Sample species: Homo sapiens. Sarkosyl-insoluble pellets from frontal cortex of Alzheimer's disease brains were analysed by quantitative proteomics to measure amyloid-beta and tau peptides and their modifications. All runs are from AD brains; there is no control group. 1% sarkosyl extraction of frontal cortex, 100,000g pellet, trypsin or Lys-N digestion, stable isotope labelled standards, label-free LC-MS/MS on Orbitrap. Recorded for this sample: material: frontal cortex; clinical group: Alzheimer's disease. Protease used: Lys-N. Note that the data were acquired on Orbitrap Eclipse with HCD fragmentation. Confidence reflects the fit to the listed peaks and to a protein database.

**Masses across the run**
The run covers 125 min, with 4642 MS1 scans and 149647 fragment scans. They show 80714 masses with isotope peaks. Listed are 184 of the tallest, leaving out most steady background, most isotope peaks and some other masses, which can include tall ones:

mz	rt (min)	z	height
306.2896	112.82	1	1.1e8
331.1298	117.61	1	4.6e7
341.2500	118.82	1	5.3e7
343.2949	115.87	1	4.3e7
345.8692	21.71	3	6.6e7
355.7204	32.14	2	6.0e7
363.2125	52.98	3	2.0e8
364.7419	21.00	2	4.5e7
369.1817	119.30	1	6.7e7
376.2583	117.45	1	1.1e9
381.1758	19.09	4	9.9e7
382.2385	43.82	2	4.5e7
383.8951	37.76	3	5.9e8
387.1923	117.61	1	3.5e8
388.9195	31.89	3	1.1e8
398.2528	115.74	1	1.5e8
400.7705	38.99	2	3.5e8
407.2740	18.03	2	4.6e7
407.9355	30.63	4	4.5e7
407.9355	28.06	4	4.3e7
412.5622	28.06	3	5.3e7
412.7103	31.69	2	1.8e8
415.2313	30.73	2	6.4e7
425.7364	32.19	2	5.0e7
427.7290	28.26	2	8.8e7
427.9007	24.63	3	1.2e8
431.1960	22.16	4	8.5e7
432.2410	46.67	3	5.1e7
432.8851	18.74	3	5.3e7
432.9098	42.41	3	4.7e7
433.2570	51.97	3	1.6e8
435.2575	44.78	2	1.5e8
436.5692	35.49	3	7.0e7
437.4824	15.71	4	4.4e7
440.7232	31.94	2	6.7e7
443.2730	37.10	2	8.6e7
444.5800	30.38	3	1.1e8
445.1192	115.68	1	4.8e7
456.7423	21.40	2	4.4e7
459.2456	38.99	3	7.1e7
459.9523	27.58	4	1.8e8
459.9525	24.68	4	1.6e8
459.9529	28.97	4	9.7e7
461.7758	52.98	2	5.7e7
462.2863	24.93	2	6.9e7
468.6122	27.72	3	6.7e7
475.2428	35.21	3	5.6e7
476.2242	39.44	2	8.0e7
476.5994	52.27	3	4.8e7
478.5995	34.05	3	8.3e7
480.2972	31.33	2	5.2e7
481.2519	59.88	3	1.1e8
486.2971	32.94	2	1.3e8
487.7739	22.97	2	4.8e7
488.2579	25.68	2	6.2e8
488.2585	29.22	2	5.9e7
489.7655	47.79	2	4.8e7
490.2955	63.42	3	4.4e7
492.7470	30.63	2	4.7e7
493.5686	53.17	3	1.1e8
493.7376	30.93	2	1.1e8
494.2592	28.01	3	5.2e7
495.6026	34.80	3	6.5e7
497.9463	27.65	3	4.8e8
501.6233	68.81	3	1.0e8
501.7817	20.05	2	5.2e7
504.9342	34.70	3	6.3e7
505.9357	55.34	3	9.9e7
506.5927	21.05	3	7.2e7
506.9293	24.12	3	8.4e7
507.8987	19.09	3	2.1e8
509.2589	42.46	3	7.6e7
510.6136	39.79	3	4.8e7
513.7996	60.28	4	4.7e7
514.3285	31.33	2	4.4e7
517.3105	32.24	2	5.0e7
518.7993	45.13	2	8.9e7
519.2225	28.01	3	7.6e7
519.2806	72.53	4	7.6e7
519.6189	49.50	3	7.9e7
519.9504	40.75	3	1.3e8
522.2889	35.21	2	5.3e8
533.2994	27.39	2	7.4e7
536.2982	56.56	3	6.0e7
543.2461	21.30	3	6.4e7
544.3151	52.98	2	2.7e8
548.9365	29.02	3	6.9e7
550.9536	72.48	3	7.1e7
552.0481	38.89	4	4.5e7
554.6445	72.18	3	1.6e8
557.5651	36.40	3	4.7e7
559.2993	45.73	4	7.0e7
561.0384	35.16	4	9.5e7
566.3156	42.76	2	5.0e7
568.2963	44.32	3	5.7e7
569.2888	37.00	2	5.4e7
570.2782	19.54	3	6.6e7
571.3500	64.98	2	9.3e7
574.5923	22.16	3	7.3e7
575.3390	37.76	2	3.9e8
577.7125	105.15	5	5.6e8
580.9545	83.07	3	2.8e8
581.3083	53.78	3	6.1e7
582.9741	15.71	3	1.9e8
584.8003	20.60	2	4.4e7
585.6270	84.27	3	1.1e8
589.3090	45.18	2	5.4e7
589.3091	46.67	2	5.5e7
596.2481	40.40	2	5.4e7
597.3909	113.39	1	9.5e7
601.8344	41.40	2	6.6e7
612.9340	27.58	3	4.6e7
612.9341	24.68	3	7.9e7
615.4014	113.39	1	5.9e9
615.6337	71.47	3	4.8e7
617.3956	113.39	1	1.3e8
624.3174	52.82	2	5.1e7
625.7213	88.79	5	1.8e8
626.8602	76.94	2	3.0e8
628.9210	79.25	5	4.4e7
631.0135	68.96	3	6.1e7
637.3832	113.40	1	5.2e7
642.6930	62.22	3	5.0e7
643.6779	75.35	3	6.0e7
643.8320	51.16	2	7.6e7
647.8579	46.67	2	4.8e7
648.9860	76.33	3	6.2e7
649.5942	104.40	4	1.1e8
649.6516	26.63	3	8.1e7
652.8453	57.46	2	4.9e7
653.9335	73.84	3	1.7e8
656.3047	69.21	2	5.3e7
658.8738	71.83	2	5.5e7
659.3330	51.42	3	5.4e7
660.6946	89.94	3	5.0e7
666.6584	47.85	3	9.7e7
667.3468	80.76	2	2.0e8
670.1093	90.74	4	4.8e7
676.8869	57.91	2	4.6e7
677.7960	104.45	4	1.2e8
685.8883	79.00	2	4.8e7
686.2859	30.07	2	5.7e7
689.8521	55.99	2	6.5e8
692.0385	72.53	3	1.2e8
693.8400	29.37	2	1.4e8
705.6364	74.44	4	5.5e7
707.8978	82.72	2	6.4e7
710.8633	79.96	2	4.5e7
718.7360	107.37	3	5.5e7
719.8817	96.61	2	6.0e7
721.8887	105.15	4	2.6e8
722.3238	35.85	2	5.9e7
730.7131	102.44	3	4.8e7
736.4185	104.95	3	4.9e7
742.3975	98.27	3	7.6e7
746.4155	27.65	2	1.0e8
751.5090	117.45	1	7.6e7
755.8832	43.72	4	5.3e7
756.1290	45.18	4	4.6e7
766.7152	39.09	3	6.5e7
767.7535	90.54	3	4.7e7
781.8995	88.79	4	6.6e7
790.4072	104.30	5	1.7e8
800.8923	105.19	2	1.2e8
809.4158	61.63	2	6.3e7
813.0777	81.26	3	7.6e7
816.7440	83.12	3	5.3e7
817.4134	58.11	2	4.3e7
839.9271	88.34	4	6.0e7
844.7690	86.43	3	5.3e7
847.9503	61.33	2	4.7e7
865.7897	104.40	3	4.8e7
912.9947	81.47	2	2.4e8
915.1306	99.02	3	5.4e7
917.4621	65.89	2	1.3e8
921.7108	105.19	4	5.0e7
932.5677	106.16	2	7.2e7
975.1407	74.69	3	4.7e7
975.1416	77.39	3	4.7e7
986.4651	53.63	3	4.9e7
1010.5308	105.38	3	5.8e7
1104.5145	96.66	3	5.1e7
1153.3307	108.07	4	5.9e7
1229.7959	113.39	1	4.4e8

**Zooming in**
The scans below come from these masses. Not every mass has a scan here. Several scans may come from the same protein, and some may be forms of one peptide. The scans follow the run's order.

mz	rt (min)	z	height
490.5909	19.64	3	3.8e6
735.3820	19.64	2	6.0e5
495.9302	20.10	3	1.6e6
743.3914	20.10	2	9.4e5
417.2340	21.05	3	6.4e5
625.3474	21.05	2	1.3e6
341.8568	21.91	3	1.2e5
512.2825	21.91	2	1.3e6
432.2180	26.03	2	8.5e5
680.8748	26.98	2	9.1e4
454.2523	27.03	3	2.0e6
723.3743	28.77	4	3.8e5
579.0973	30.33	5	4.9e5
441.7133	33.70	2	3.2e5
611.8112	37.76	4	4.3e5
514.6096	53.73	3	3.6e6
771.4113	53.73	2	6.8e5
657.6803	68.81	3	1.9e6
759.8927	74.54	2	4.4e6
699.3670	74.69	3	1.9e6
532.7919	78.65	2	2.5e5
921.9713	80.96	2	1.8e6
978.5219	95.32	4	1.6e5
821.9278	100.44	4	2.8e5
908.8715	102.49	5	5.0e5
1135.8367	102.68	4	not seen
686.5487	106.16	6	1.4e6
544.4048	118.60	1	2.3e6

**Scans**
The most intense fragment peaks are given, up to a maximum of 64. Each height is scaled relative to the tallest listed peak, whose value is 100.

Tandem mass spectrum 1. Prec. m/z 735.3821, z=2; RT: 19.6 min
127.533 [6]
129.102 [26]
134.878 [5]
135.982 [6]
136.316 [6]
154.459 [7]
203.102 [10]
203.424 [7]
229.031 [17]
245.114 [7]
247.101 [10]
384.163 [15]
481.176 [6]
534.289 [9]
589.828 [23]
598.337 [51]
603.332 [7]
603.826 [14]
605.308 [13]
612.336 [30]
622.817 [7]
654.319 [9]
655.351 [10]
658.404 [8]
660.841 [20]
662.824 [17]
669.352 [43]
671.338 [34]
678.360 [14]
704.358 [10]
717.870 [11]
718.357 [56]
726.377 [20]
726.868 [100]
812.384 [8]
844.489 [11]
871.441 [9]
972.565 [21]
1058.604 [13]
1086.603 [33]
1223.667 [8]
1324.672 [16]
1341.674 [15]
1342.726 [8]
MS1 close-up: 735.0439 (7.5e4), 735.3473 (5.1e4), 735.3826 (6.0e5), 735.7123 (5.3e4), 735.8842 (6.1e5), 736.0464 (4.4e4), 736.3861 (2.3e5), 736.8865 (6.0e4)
What it could be:
#1 KPYLRSVQNHNN (confidence 0.99)
Annotated peaks:
247.101	y2
384.163	y3
481.176	y4-17
603.332	b10-18^2
603.826	b10-17^2
612.336	b10^2
622.817	y10^2
658.404	b5
660.841	b11-17^2
662.824	y11-17^2
669.352	b11^2
671.338	y11^2
726.377	prec-18^2
726.868	prec-17^2
972.565	b8
1058.604	a9
1086.603	b9
1223.667	b10
1341.674	y11

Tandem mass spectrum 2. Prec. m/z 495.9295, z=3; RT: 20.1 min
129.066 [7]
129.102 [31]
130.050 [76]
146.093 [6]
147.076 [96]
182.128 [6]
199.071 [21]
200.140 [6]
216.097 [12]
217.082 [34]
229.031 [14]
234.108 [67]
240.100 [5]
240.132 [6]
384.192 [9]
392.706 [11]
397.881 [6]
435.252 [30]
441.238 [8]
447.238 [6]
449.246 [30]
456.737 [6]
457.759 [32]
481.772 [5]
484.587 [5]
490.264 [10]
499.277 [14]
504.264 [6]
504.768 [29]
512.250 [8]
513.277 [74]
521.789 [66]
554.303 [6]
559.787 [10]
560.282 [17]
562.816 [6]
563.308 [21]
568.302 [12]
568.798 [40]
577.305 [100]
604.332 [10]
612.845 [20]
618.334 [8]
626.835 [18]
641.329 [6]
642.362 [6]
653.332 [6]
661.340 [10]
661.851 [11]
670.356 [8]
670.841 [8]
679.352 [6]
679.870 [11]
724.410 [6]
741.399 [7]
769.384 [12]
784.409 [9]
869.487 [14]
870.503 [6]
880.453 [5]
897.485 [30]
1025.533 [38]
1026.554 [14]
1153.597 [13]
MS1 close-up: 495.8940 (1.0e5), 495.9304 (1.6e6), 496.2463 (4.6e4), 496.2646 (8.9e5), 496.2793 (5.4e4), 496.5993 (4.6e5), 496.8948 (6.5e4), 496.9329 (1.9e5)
What it could be:
#1 KQQRENIQQVSQ (confidence 0.99)
Annotated peaks:
129.066	y1-18
130.050	y1-17
147.076	y1
216.097	y2-18
217.082	y2-17
234.108	y2
240.132	b2-17
384.192	b6-17^2
392.706	b6^2
449.246	b7^2
504.264	b8-18^2
504.768	b8-17^2
513.277	b8^2
568.302	b9-18^2
568.798	b9-17^2
577.305	b9^2
618.334	b10-17^2
626.835	b10^2
642.362	a5
653.332	b5-17
661.340	b11-18^2
661.851	b11-17^2
670.356	b5
670.841	y11-17^2
679.352	y11^2
784.409	b6
869.487	a7
880.453	b7-17
897.485	b7
1025.533	b8
1153.597	b9

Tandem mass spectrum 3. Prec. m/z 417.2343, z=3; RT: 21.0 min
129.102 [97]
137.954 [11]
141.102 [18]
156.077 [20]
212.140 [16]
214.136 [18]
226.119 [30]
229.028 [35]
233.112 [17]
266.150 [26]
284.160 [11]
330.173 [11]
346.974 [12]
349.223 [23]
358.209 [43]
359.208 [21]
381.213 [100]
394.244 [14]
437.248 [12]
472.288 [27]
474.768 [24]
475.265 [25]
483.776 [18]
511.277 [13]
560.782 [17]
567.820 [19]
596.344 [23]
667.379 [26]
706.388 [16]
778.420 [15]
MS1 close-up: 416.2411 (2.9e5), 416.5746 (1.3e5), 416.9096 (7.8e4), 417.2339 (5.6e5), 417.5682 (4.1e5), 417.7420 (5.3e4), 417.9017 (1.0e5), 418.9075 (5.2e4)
What it could be:
#1 KQTPQASKPPAP (confidence 0.99)
Annotated peaks:
226.119	internal PQ
266.150	y3-18
284.160	y3
358.209	b3
381.213	y4
394.244	internal KPPA
437.248	b4-18
474.768	b9-18^2
475.265	b9-17^2
483.776	b9^2
567.820	b11^2
596.344	y6
667.379	y7
778.420	y8-17

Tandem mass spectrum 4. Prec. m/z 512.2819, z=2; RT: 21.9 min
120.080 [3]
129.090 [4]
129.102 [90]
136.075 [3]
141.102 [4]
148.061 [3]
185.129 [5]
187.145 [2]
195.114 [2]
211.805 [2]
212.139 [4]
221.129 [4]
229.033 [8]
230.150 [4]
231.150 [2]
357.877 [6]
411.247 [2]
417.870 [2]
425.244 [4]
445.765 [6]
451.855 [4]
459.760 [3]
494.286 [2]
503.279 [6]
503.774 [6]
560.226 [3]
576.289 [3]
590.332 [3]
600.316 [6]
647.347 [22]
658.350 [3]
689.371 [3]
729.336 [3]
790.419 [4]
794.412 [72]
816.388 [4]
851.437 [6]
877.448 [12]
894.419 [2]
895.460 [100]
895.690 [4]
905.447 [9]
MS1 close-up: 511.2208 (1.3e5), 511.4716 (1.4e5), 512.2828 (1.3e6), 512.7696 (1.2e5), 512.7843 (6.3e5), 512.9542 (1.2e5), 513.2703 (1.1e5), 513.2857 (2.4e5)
What it could be:
#1 KTFGNRTLS (confidence 0.98)
Annotated peaks:
120.080	immonium F
212.139	b2-18
230.150	b2
459.760	b8^2
503.279	prec-18^2
503.774	prec-17^2
590.332	y5
647.347	y6
794.412	y7
877.448	y8-18
895.460	y8

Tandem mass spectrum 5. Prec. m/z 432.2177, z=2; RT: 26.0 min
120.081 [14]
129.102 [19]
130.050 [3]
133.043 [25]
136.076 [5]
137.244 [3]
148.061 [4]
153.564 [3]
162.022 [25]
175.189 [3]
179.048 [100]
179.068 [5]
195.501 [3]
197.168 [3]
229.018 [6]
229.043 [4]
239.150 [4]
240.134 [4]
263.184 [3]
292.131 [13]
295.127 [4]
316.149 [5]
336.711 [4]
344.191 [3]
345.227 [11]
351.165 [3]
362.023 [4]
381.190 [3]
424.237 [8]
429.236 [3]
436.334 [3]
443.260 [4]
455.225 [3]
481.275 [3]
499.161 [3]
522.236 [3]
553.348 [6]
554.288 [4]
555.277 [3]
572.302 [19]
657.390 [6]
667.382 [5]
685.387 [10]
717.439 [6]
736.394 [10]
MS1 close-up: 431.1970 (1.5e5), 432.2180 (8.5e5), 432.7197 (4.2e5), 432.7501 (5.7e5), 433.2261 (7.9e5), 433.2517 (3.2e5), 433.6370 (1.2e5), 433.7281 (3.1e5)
What it could be:
#1 KQSVELC(cam) (confidence 0.99)
Annotated peaks:
133.043	immonium C(cam)
179.048	y1
239.150	b2-18
240.134	b2-17
292.131	y2
316.149	internal SVE
344.191	b3
429.236	internal SVEL
443.260	b4
554.288	b5-18
555.277	b5-17
572.302	b5
657.390	a6
667.382	b6-18
685.387	b6

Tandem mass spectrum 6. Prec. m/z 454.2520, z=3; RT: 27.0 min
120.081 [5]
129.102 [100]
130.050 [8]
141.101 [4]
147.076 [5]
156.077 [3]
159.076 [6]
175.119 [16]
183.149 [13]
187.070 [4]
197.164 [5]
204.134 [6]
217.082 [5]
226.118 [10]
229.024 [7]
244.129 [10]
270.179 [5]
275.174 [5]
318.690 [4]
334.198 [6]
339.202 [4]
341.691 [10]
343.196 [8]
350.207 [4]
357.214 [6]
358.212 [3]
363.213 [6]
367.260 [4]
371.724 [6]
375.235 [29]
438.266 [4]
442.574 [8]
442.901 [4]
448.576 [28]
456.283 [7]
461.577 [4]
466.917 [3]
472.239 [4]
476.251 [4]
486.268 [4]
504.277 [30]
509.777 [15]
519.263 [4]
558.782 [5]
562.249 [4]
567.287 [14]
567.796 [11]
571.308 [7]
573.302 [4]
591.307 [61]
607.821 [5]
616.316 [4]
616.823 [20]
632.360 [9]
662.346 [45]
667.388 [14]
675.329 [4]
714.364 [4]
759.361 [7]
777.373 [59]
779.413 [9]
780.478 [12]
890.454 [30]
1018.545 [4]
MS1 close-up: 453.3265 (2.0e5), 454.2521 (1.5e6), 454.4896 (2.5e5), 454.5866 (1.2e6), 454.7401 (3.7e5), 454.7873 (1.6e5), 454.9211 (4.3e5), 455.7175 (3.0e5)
What it could be:
#1 KVDKLDASESLR (confidence 0.99)
Annotated peaks:
159.076	internal AS
175.119	y1
187.070	internal DA
217.082	internal SE
244.129	y4-17^2
341.691	b6-17^2
343.196	b3
350.207	b6^2
357.214	internal DKL
358.212	y3-17
375.235	y3
448.576	prec-17^3
456.283	internal VDKL
472.239	internal DKLD
486.268	y4-18
504.277	y4
509.777	y9^2
558.782	y10-17^2
567.287	y10^2
573.302	y5-18
591.307	y5
607.821	y11-18^2
616.823	y11^2
662.346	y6
759.361	y7-18
777.373	y7
890.454	y8
1018.545	y9

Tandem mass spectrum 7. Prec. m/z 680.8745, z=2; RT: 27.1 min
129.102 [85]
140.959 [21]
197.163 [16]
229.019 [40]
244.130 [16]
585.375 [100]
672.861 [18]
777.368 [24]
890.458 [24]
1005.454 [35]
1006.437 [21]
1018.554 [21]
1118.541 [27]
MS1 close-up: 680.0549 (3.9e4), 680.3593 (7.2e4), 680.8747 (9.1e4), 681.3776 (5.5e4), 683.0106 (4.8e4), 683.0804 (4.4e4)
The same neutral mass as scan 6, in a different charge state and at about the same time. Shared peaks include that scan's y7, y8 and y9.
What it could be:
#1 KVDKLDASESLR (confidence 0.90)
Annotated peaks:
777.368	y7
890.458	y8
1018.554	y9

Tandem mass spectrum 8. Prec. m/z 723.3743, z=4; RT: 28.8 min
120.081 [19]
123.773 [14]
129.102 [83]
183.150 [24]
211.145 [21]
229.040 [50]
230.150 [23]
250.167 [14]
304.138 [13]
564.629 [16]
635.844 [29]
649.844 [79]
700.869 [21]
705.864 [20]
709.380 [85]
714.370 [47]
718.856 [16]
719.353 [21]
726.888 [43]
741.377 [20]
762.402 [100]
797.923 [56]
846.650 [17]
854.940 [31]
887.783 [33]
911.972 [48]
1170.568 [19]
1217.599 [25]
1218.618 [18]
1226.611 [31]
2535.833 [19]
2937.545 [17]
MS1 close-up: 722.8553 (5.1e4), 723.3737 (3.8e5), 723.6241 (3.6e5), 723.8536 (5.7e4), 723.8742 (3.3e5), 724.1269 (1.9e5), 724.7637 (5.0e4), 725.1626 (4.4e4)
What it could be:
#1 KTPIIEEEQNNAANTQKHPSRRSEL (confidence 0.90)
Annotated peaks:
230.150	b2
726.888	y12^2
762.402	y13^2
797.923	y14^2
854.940	y15^2
887.783	y23^3
911.972	y16^2
1217.599	y21-17^2

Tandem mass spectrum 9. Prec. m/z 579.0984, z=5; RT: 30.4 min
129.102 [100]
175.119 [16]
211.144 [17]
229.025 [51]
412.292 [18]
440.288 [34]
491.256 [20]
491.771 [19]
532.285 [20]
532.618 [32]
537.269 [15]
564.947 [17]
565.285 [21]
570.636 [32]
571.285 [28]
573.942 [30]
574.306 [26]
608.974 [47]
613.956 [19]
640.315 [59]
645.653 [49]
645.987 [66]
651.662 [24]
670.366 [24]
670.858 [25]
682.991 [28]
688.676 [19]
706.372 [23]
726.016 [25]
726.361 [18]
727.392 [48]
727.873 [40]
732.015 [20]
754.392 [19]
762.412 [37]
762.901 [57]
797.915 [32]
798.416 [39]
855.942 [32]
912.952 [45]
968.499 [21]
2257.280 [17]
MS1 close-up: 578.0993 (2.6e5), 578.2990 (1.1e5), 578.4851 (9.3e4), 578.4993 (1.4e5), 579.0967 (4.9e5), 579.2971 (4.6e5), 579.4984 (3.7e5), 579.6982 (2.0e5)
Against scan 8, the neutral mass is about 0.99 Da heavier. Moved by the same mass, divided by the ion's charge: that scan's y12^2 to 727.392, y13^2 to 762.901, y14^2 to 798.416.
What it could be:
#1 KTPIIEEEQNNAANTQ(deam)KHPSRRSEL (confidence 0.65)
#2 KTPIIEEEQNNAAN(deam)TQKHPSRRSEL (confidence 0.15)
Too few site-determining ions to place the modification firmly.
Annotated peaks for the leading candidate:
412.292	a4
440.288	b4
491.256	y8^2
532.618	y14^3
570.636	y15^3
640.315	b11-17^2
670.366	y11^2
727.392	y12^2
754.392	y13-17^2
762.901	y13^2
798.416	y14^2

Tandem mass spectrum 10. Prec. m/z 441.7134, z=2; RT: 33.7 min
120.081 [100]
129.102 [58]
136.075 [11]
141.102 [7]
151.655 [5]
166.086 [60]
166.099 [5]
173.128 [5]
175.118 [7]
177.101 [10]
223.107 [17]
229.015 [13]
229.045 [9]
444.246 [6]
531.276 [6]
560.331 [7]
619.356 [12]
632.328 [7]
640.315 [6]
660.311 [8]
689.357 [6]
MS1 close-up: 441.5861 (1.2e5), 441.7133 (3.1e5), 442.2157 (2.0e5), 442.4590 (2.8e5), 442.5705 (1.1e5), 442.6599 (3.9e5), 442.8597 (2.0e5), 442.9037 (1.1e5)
What it could be:
#1 KISDSEGF (confidence 0.99)
Annotated peaks:
120.081	immonium F
166.086	y1
223.107	y2
444.246	b4
531.276	b5

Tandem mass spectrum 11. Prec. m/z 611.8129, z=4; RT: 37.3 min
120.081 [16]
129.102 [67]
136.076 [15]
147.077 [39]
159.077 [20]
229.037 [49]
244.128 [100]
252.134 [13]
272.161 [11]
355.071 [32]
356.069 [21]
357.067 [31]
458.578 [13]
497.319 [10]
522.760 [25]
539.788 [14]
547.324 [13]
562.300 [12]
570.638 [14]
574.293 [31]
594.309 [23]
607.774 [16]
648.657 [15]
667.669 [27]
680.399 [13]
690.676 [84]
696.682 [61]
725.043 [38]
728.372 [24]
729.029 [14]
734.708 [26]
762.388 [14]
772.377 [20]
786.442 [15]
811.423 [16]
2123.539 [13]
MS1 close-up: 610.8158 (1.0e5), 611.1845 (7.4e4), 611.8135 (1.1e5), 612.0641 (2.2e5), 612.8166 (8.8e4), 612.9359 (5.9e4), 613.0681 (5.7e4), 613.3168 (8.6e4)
What it could be: not identified

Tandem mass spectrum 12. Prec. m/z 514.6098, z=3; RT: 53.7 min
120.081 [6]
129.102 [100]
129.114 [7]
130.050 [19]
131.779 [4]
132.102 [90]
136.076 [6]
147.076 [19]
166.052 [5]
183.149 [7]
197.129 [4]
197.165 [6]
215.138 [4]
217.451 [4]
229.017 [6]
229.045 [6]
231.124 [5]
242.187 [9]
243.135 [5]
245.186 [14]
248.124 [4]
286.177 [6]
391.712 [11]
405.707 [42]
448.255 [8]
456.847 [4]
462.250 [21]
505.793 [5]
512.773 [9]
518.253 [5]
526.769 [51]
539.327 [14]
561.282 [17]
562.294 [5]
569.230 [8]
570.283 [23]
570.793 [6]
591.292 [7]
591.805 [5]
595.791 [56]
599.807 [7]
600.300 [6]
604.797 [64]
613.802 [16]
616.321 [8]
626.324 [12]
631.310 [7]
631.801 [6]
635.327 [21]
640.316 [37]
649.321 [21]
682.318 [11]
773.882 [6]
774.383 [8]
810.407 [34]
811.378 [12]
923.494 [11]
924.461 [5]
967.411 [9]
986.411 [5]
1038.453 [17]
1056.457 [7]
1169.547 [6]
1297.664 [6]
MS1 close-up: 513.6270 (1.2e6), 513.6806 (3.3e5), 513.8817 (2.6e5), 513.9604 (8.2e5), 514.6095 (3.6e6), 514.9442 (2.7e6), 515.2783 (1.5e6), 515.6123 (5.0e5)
What it could be:
#1 KITSADGHIESSALL (confidence 0.99)
Annotated peaks:
132.102	y1
197.129	internal IT-18
215.138	internal IT
242.187	b2
243.135	internal IE
245.186	y2
405.707	b8^2
462.250	b9^2
518.253	b10-17^2
526.769	b10^2
561.282	b11-18^2
570.283	b11^2
591.292	y12-18^2
600.300	y12^2
604.797	b12-18^2
613.802	b12^2
616.321	b6
640.316	b13-18^2
649.321	b13^2
810.407	b8
923.494	b9

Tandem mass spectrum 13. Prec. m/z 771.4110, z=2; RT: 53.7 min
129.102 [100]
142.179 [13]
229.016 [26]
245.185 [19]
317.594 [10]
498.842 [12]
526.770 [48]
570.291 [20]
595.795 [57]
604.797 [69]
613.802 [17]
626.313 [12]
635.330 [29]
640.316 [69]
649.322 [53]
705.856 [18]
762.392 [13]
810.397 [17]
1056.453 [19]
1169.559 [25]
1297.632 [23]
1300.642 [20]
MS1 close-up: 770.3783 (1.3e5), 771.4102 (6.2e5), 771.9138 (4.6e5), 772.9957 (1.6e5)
The same neutral mass as scan 12, in a different charge state and at about the same time. The peaks in common include scan 12's b8, b10^2, b11^2, b12^2, b13^2 and y2.
What it could be:
#1 KITSADGHIESSALL (confidence 0.99)
Annotated peaks:
245.185	y2
526.770	b10^2
570.291	b11^2
604.797	b12-18^2
613.802	b12^2
640.316	b13-18^2
649.322	b13^2
705.856	b14^2
810.397	b8
1297.632	b13
1300.642	y13

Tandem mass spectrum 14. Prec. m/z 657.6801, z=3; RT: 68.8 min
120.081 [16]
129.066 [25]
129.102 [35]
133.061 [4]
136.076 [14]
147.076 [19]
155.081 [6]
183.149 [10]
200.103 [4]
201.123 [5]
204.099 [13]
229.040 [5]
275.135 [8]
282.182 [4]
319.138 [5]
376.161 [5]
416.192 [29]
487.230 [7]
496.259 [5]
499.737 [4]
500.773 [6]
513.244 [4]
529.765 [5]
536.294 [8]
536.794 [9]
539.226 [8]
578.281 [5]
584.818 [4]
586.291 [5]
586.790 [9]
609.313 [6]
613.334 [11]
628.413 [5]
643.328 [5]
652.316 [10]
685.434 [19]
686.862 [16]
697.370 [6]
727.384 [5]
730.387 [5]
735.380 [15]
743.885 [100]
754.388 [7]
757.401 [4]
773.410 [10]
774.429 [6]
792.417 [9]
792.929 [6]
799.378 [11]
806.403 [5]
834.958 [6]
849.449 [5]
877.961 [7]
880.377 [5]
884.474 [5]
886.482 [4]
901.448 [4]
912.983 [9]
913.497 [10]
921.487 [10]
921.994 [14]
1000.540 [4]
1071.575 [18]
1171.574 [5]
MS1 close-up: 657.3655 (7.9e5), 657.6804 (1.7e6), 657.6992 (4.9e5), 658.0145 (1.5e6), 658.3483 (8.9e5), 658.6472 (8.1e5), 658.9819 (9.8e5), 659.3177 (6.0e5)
What it could be:
#1 KKSQSVDINAPGFNPLAGAG (confidence 0.99)
Annotated peaks:
120.081	immonium F
129.066	y2-18
129.102	b2^2
147.076	y2
155.081	internal PG
200.103	internal AGA
204.099	y3
275.135	y4
282.182	internal PLA
319.138	internal GFN
416.192	internal PGFN
500.773	b9^2
513.244	internal PGFNP
536.294	b10^2
536.794	b10^2+i
584.818	b11^2
613.334	b12^2
686.862	b13^2
735.380	b14-17^2
743.885	b14^2
773.410	b7
792.417	b15^2
884.474	b17^2
912.983	b18^2
1000.540	b9
1071.575	b10

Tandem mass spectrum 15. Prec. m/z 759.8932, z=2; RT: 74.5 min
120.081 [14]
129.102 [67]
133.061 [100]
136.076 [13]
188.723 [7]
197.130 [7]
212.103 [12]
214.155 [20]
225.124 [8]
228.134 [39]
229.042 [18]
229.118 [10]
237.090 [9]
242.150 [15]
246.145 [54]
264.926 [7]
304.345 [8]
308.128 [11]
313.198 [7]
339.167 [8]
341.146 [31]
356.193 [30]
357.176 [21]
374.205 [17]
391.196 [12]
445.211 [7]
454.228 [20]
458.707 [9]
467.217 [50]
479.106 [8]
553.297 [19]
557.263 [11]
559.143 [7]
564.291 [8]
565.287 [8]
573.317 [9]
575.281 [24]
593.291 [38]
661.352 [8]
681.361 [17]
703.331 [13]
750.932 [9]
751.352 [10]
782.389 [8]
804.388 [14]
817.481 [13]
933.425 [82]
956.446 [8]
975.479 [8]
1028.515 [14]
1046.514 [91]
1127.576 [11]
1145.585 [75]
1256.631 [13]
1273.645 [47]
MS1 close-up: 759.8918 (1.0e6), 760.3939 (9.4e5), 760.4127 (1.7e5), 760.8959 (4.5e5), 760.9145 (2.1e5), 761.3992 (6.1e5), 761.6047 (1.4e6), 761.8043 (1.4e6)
What it could be:
#1 KFDTTPNELVQLN (confidence 0.99)
Annotated peaks:
120.081	immonium F
133.061	y1
212.103	internal PN
214.155	internal QL-28
228.134	y2-18
229.118	y2-17
242.150	internal QL
246.145	y2
341.146	internal PNE
356.193	y3-18
357.176	y3-17
374.205	y3
391.196	b3
454.228	internal PNEL
458.707	b8-17^2
467.217	b8^2
553.297	internal PNELV
564.291	b10-18^2
575.281	b5-18
593.291	b5
681.361	internal PNELVQ
804.388	b7
933.425	b8
1028.515	b9-18
1046.514	b9
1127.576	b10-18
1145.585	b10
1256.631	b11-17
1273.645	b11

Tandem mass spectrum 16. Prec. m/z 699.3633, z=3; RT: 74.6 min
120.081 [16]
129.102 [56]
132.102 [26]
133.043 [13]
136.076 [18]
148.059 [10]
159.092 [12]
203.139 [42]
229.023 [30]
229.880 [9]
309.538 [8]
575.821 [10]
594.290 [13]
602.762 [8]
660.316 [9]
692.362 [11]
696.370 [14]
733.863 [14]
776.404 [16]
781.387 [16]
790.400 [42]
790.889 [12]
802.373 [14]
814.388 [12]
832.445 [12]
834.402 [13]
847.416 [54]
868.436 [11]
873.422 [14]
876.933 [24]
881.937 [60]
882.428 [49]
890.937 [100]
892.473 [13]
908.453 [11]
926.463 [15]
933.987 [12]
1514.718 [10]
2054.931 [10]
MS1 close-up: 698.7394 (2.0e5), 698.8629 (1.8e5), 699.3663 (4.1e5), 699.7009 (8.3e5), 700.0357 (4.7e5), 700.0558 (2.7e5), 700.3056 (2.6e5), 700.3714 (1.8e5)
What it could be:
#1 KGTIEYTVESRDSLNSIAL (confidence 0.99)
Annotated peaks:
132.102	y1
136.076	immonium Y
203.139	y2
594.290	y11-17^2
692.362	b6
733.863	b13^2
781.387	b14-18^2
790.400	b14^2
832.445	y8
847.416	b15^2
881.937	b16-18^2
882.428	b16-17^2
890.937	b16^2
892.473	b8

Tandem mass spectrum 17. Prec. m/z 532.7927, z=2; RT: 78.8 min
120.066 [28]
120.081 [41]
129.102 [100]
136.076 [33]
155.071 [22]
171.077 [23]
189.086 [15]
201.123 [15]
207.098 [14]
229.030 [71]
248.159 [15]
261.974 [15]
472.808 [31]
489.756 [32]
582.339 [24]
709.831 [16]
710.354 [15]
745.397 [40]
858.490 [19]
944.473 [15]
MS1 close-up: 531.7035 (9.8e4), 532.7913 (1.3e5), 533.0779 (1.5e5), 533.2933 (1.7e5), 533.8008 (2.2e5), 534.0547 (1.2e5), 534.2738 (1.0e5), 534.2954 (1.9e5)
What it could be:
#1 KGWPLYLST (confidence 0.98)
Annotated peaks:
120.066	y1
136.076	immonium Y
189.086	y2-18
207.098	y2
582.339	b5
745.397	b6
858.490	b7

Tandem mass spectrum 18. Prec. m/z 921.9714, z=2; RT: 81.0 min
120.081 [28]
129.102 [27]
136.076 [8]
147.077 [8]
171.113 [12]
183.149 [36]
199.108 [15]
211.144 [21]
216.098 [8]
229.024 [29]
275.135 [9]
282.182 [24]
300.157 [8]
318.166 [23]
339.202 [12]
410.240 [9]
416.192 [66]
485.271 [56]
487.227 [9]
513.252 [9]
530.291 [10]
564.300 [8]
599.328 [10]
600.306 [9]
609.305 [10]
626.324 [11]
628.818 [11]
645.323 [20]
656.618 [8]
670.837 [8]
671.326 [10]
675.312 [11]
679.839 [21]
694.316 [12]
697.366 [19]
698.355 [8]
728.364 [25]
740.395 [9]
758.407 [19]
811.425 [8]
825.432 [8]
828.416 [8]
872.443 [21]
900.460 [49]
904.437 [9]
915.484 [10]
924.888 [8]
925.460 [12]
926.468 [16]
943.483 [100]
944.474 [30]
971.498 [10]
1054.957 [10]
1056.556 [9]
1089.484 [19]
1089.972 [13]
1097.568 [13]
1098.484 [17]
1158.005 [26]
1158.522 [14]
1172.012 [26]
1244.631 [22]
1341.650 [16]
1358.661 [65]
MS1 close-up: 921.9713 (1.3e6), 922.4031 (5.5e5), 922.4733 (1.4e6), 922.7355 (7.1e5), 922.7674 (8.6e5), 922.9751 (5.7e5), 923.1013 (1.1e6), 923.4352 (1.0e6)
Against scan 14, this peptide measures about 128.09 Da lighter. The peaks in common include scan 14's y2 and y4. Moved by the same mass, divided by the ion's charge: scan 14's b7 to 645.323 (b6 here), b9 to 872.443 (b8 here), b10 to 943.483 (b9 here), b14^2 to 679.839 (b13^2 here), b15^2 to 728.364 (b14^2 here).
What it could be:
#1 KSQSVDINAPGFNPLAGAG (confidence 0.99)
Annotated peaks:
120.081	immonium F
147.077	y2
183.149	internal PL-28
199.108	b2-17
211.144	internal PL
216.098	internal SQ
275.135	y4
282.182	internal PLA
339.202	internal PLAG
410.240	internal PLAGA
416.192	internal PGFN
485.271	y6
530.291	b5
645.323	b6
670.837	b13-18^2
671.326	b13-17^2
679.839	b13^2
728.364	b14^2
740.395	b7-18
758.407	b7
811.425	b16-18^2
872.443	b8
900.460	y10
915.484	a9
925.460	b9-18
926.468	b9-17
943.483	b9
971.498	y11
1097.568	b11
1244.631	b12
1341.650	b13-17
1358.661	b13

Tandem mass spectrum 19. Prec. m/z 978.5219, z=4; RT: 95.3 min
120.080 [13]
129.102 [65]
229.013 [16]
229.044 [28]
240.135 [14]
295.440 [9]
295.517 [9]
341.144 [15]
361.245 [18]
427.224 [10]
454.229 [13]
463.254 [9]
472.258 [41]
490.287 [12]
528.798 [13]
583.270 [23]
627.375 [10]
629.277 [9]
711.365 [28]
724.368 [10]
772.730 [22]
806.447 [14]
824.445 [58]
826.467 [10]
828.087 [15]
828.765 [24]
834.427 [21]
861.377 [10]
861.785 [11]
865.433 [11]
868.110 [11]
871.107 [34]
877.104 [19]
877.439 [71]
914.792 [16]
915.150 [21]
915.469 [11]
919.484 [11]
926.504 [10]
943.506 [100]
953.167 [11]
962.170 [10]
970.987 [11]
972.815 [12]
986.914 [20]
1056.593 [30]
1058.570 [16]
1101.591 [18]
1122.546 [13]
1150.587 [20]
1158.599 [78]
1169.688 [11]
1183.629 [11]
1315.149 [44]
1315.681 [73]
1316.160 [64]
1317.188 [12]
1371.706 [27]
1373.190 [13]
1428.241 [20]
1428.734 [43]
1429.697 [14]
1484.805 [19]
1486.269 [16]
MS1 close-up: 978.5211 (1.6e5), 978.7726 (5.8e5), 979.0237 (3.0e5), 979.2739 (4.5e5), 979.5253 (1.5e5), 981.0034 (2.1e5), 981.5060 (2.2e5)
What it could be:
#1 KQVATVKADLESESFRPNLSDPSELLLPDQIEKLT (confidence 0.90)
Annotated peaks:
120.080	b2-18^2
240.135	b2-17
341.144	internal PDQ
361.245	y3
454.229	internal LPDQ
463.254	y8-18^2
472.258	y8^2
490.287	y4
528.798	y9^2
583.270	internal PDQIE
627.375	b6
711.365	internal PDQIEK
772.730	b21^3
877.104	b24^3
914.792	b25^3
943.506	y8
953.167	y25^3
1056.593	y9
1158.599	b21^2
1169.688	y10
1315.149	b24^2
1371.706	b25^2
1428.241	b26^2
1428.734	b26^2+i
1484.805	b27^2

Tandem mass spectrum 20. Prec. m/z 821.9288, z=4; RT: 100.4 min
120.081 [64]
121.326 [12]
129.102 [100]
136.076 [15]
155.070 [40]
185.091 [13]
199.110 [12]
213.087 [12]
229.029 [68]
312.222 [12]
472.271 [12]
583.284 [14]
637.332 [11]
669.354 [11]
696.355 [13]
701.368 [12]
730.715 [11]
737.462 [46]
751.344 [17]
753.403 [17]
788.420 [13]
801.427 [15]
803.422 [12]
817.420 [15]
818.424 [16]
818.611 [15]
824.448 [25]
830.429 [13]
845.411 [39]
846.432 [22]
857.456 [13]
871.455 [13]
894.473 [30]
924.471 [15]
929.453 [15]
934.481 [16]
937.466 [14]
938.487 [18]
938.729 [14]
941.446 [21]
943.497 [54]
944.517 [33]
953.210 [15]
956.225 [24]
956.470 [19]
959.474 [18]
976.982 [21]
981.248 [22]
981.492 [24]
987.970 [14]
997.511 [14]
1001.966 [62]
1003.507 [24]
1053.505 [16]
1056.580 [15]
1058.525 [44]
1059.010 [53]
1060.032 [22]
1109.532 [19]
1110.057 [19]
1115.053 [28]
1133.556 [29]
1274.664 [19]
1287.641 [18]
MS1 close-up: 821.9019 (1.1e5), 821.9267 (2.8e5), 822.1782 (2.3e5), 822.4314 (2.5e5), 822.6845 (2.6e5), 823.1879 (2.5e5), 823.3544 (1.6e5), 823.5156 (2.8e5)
Against scan 19, this peptide measures about 626.37 Da lighter. The peaks in common include that scan's y8 and y9. Shifted by that mass, divided by the ion's charge: scan 19's b21^2 to 845.411 (b15^2 here), b24^2 to 1001.966 (b18^2 here), b25^2 to 1058.525 (b19^2 here), b26^2 to 1115.053 (b20^2 here).
What it could be:
#1 KADLESESFRPNLSDPSELLLPDQIEKLT (confidence 0.60)
Annotated peaks:
120.081	immonium F
472.271	y4-18
817.420	prec-18^4
845.411	b15^2
937.466	b17^2
943.497	y8
1001.966	b18^2
1056.580	y9
1058.525	b19^2
1115.053	b20^2

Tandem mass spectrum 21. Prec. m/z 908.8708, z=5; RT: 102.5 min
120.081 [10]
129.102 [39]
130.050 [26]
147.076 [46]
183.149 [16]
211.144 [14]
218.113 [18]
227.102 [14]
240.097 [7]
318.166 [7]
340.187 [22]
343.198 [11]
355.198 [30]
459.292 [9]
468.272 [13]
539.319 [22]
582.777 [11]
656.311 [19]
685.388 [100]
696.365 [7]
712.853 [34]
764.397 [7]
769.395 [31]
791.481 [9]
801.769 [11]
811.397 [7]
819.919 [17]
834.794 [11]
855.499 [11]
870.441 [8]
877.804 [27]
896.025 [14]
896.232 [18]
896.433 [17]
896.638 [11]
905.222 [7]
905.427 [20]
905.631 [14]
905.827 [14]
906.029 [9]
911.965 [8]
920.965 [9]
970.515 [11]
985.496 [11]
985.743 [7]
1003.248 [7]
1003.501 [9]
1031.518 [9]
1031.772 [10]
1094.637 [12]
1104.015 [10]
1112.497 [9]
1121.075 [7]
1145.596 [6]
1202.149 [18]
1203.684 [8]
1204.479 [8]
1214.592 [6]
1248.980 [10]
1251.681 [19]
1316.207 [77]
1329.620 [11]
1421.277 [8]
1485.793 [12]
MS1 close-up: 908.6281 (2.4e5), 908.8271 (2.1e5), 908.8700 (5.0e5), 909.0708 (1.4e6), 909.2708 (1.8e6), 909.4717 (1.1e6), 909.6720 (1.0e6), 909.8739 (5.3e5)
What it could be:
#1 KAFERC(cam)SEGVFLLTTTPRPVIVEPLEQLDDEDGLPEKLAQ (confidence 0.99)
Annotated peaks:
120.081	immonium F
130.050	y1-17
147.076	y1
183.149	internal PL-28
211.144	internal PL
218.113	y2
227.102	internal EP
340.187	internal EPL
343.198	y6^2
355.198	internal PEK
459.292	y4
539.319	internal PEKLA
582.777	b10^2
656.311	b11^2
685.388	y6
712.853	b12^2
769.395	b13^2
801.769	b21^3
819.919	b14^2
834.794	b22^3
855.499	y8
870.441	b15^2
877.804	b23^3
911.965	b16-18^2
920.965	b16^2
970.515	y9
1145.596	b20^2
1202.149	b21^2
1214.592	y11
1251.681	b22^2
1316.207	b23^2
1329.620	y12
1421.277	b25^2
1485.793	b26^2

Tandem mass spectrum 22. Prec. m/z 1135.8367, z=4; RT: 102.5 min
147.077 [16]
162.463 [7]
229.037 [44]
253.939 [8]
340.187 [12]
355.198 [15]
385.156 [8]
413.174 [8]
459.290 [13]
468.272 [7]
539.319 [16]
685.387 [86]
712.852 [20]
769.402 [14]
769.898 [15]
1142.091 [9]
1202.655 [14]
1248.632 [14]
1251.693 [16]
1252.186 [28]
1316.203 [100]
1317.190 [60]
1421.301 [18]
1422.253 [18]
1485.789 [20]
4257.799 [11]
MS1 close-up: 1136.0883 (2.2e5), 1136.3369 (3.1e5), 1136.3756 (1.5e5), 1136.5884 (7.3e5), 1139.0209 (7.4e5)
The same neutral mass as scan 21, in a different charge state and at about the same time. Shared peaks include that scan's b12^2, b13^2, b22^2, b23^2, b26^2, y1, y4 and y6.
What it could be:
#1 KAFERC(cam)SEGVFLLTTTPRPVIVEPLEQLDDEDGLPEKLAQ (confidence 0.60)
Annotated peaks:
147.077	y1
340.187	internal EPL
355.198	internal PEK
459.290	y4
539.319	internal PEKLA
685.387	y6
712.852	b12^2
769.402	b13^2
769.898	b13^2+i
1251.693	b22^2
1252.186	b22^2+i
1316.203	b23^2
1485.789	b26^2

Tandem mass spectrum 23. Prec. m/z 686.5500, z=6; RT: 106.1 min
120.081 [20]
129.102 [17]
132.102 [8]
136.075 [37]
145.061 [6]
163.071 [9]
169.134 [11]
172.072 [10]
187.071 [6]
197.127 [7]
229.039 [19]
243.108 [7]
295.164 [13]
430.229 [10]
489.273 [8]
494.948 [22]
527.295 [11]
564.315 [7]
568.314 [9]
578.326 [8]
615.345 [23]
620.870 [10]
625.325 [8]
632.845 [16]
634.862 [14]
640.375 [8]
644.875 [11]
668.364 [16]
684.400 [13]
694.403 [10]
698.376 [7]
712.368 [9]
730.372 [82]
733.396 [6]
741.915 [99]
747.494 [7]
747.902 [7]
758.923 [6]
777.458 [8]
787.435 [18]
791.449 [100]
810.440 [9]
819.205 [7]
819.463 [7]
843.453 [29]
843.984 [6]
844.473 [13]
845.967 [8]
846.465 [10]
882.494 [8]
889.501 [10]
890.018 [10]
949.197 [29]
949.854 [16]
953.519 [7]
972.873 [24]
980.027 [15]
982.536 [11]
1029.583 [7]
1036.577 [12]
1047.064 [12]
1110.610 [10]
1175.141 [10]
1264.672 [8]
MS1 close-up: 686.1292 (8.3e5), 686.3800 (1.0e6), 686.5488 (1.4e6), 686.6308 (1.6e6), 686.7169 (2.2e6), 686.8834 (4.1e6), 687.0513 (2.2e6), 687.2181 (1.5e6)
What it could be: none found

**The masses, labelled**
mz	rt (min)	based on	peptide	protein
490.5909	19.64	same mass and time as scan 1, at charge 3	KPYLRSVQNHNN	CLTC
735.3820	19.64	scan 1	KPYLRSVQNHNN	CLTC
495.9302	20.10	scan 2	KQQRENIQQVSQ	OXR1
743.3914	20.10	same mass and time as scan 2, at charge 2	KQQRENIQQVSQ	OXR1
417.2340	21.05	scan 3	KQTPQASKPPAP	OXR1
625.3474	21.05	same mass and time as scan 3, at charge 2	KQTPQASKPPAP	OXR1
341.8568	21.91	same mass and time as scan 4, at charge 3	KTFGNRTLS	OXR1
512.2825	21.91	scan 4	KTFGNRTLS	OXR1
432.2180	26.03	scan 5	KQSVELC(cam)	CLTC
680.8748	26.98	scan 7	KVDKLDASESLR	CLTC
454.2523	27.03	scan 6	KVDKLDASESLR	CLTC
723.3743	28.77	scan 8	KTPIIEEEQNNAANTQKHPSRRSEL	OXR1
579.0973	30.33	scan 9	KTPIIEEEQNNAANTQ(deam)KHPSRRSEL (uncertain)	OXR1, if the peptide is right
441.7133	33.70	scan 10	KISDSEGF	SFPQ
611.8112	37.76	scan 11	unknown	-
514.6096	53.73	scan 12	KITSADGHIESSALL	OXR1
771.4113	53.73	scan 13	KITSADGHIESSALL	OXR1
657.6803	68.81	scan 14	KKSQSVDINAPGFNPLAGAG	OXR1
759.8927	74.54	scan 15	KFDTTPNELVQLN	OXR1
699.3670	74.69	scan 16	KGTIEYTVESRDSLNSIAL	OXR1
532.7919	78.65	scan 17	KGWPLYLST	IDH1
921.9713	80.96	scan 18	KSQSVDINAPGFNPLAGAG	OXR1
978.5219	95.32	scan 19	KQVATVKADLESESFRPNLSDPSELLLPDQIEKLT	OXR1
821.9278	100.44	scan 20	KADLESESFRPNLSDPSELLLPDQIEKLT (uncertain)	OXR1, if the peptide is right
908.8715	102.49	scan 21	KAFERC(cam)SEGVFLLTTTPRPVIVEPLEQLDDEDGLPEKLAQ	SFPQ
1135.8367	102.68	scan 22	KAFERC(cam)SEGVFLLTTTPRPVIVEPLEQLDDEDGLPEKLAQ (uncertain)	SFPQ, if the peptide is right
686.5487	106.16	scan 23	unknown	-
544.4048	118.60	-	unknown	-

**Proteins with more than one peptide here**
- Scans 1, 5, 6 and 7: 3 peptides of Clathrin heavy chain 1 (CLTC, Q00610). These scans cover residues 1449-1460, 1522-1528 and 1609-1620 of its 1675 residues.
- Scans 2, 3, 4, 8, 12, 13, 14, 15, 16, 18 and 19: 10 peptides of Oxidation resistance protein 1 (OXR1, Q8N573). These scans cover residues 12-68, 96-127, 516-527, 533-547, 690-724 and 850-858 of its 874 residues. Scans 9 and 20 may belong here too.
- Scans 10 and 21: 2 peptides of Splicing factor, proline- and glutamine-rich (SFPQ, P23246). These scans cover residues 271-278 and 426-465 of its 707 residues. Scan 22 may belong here too.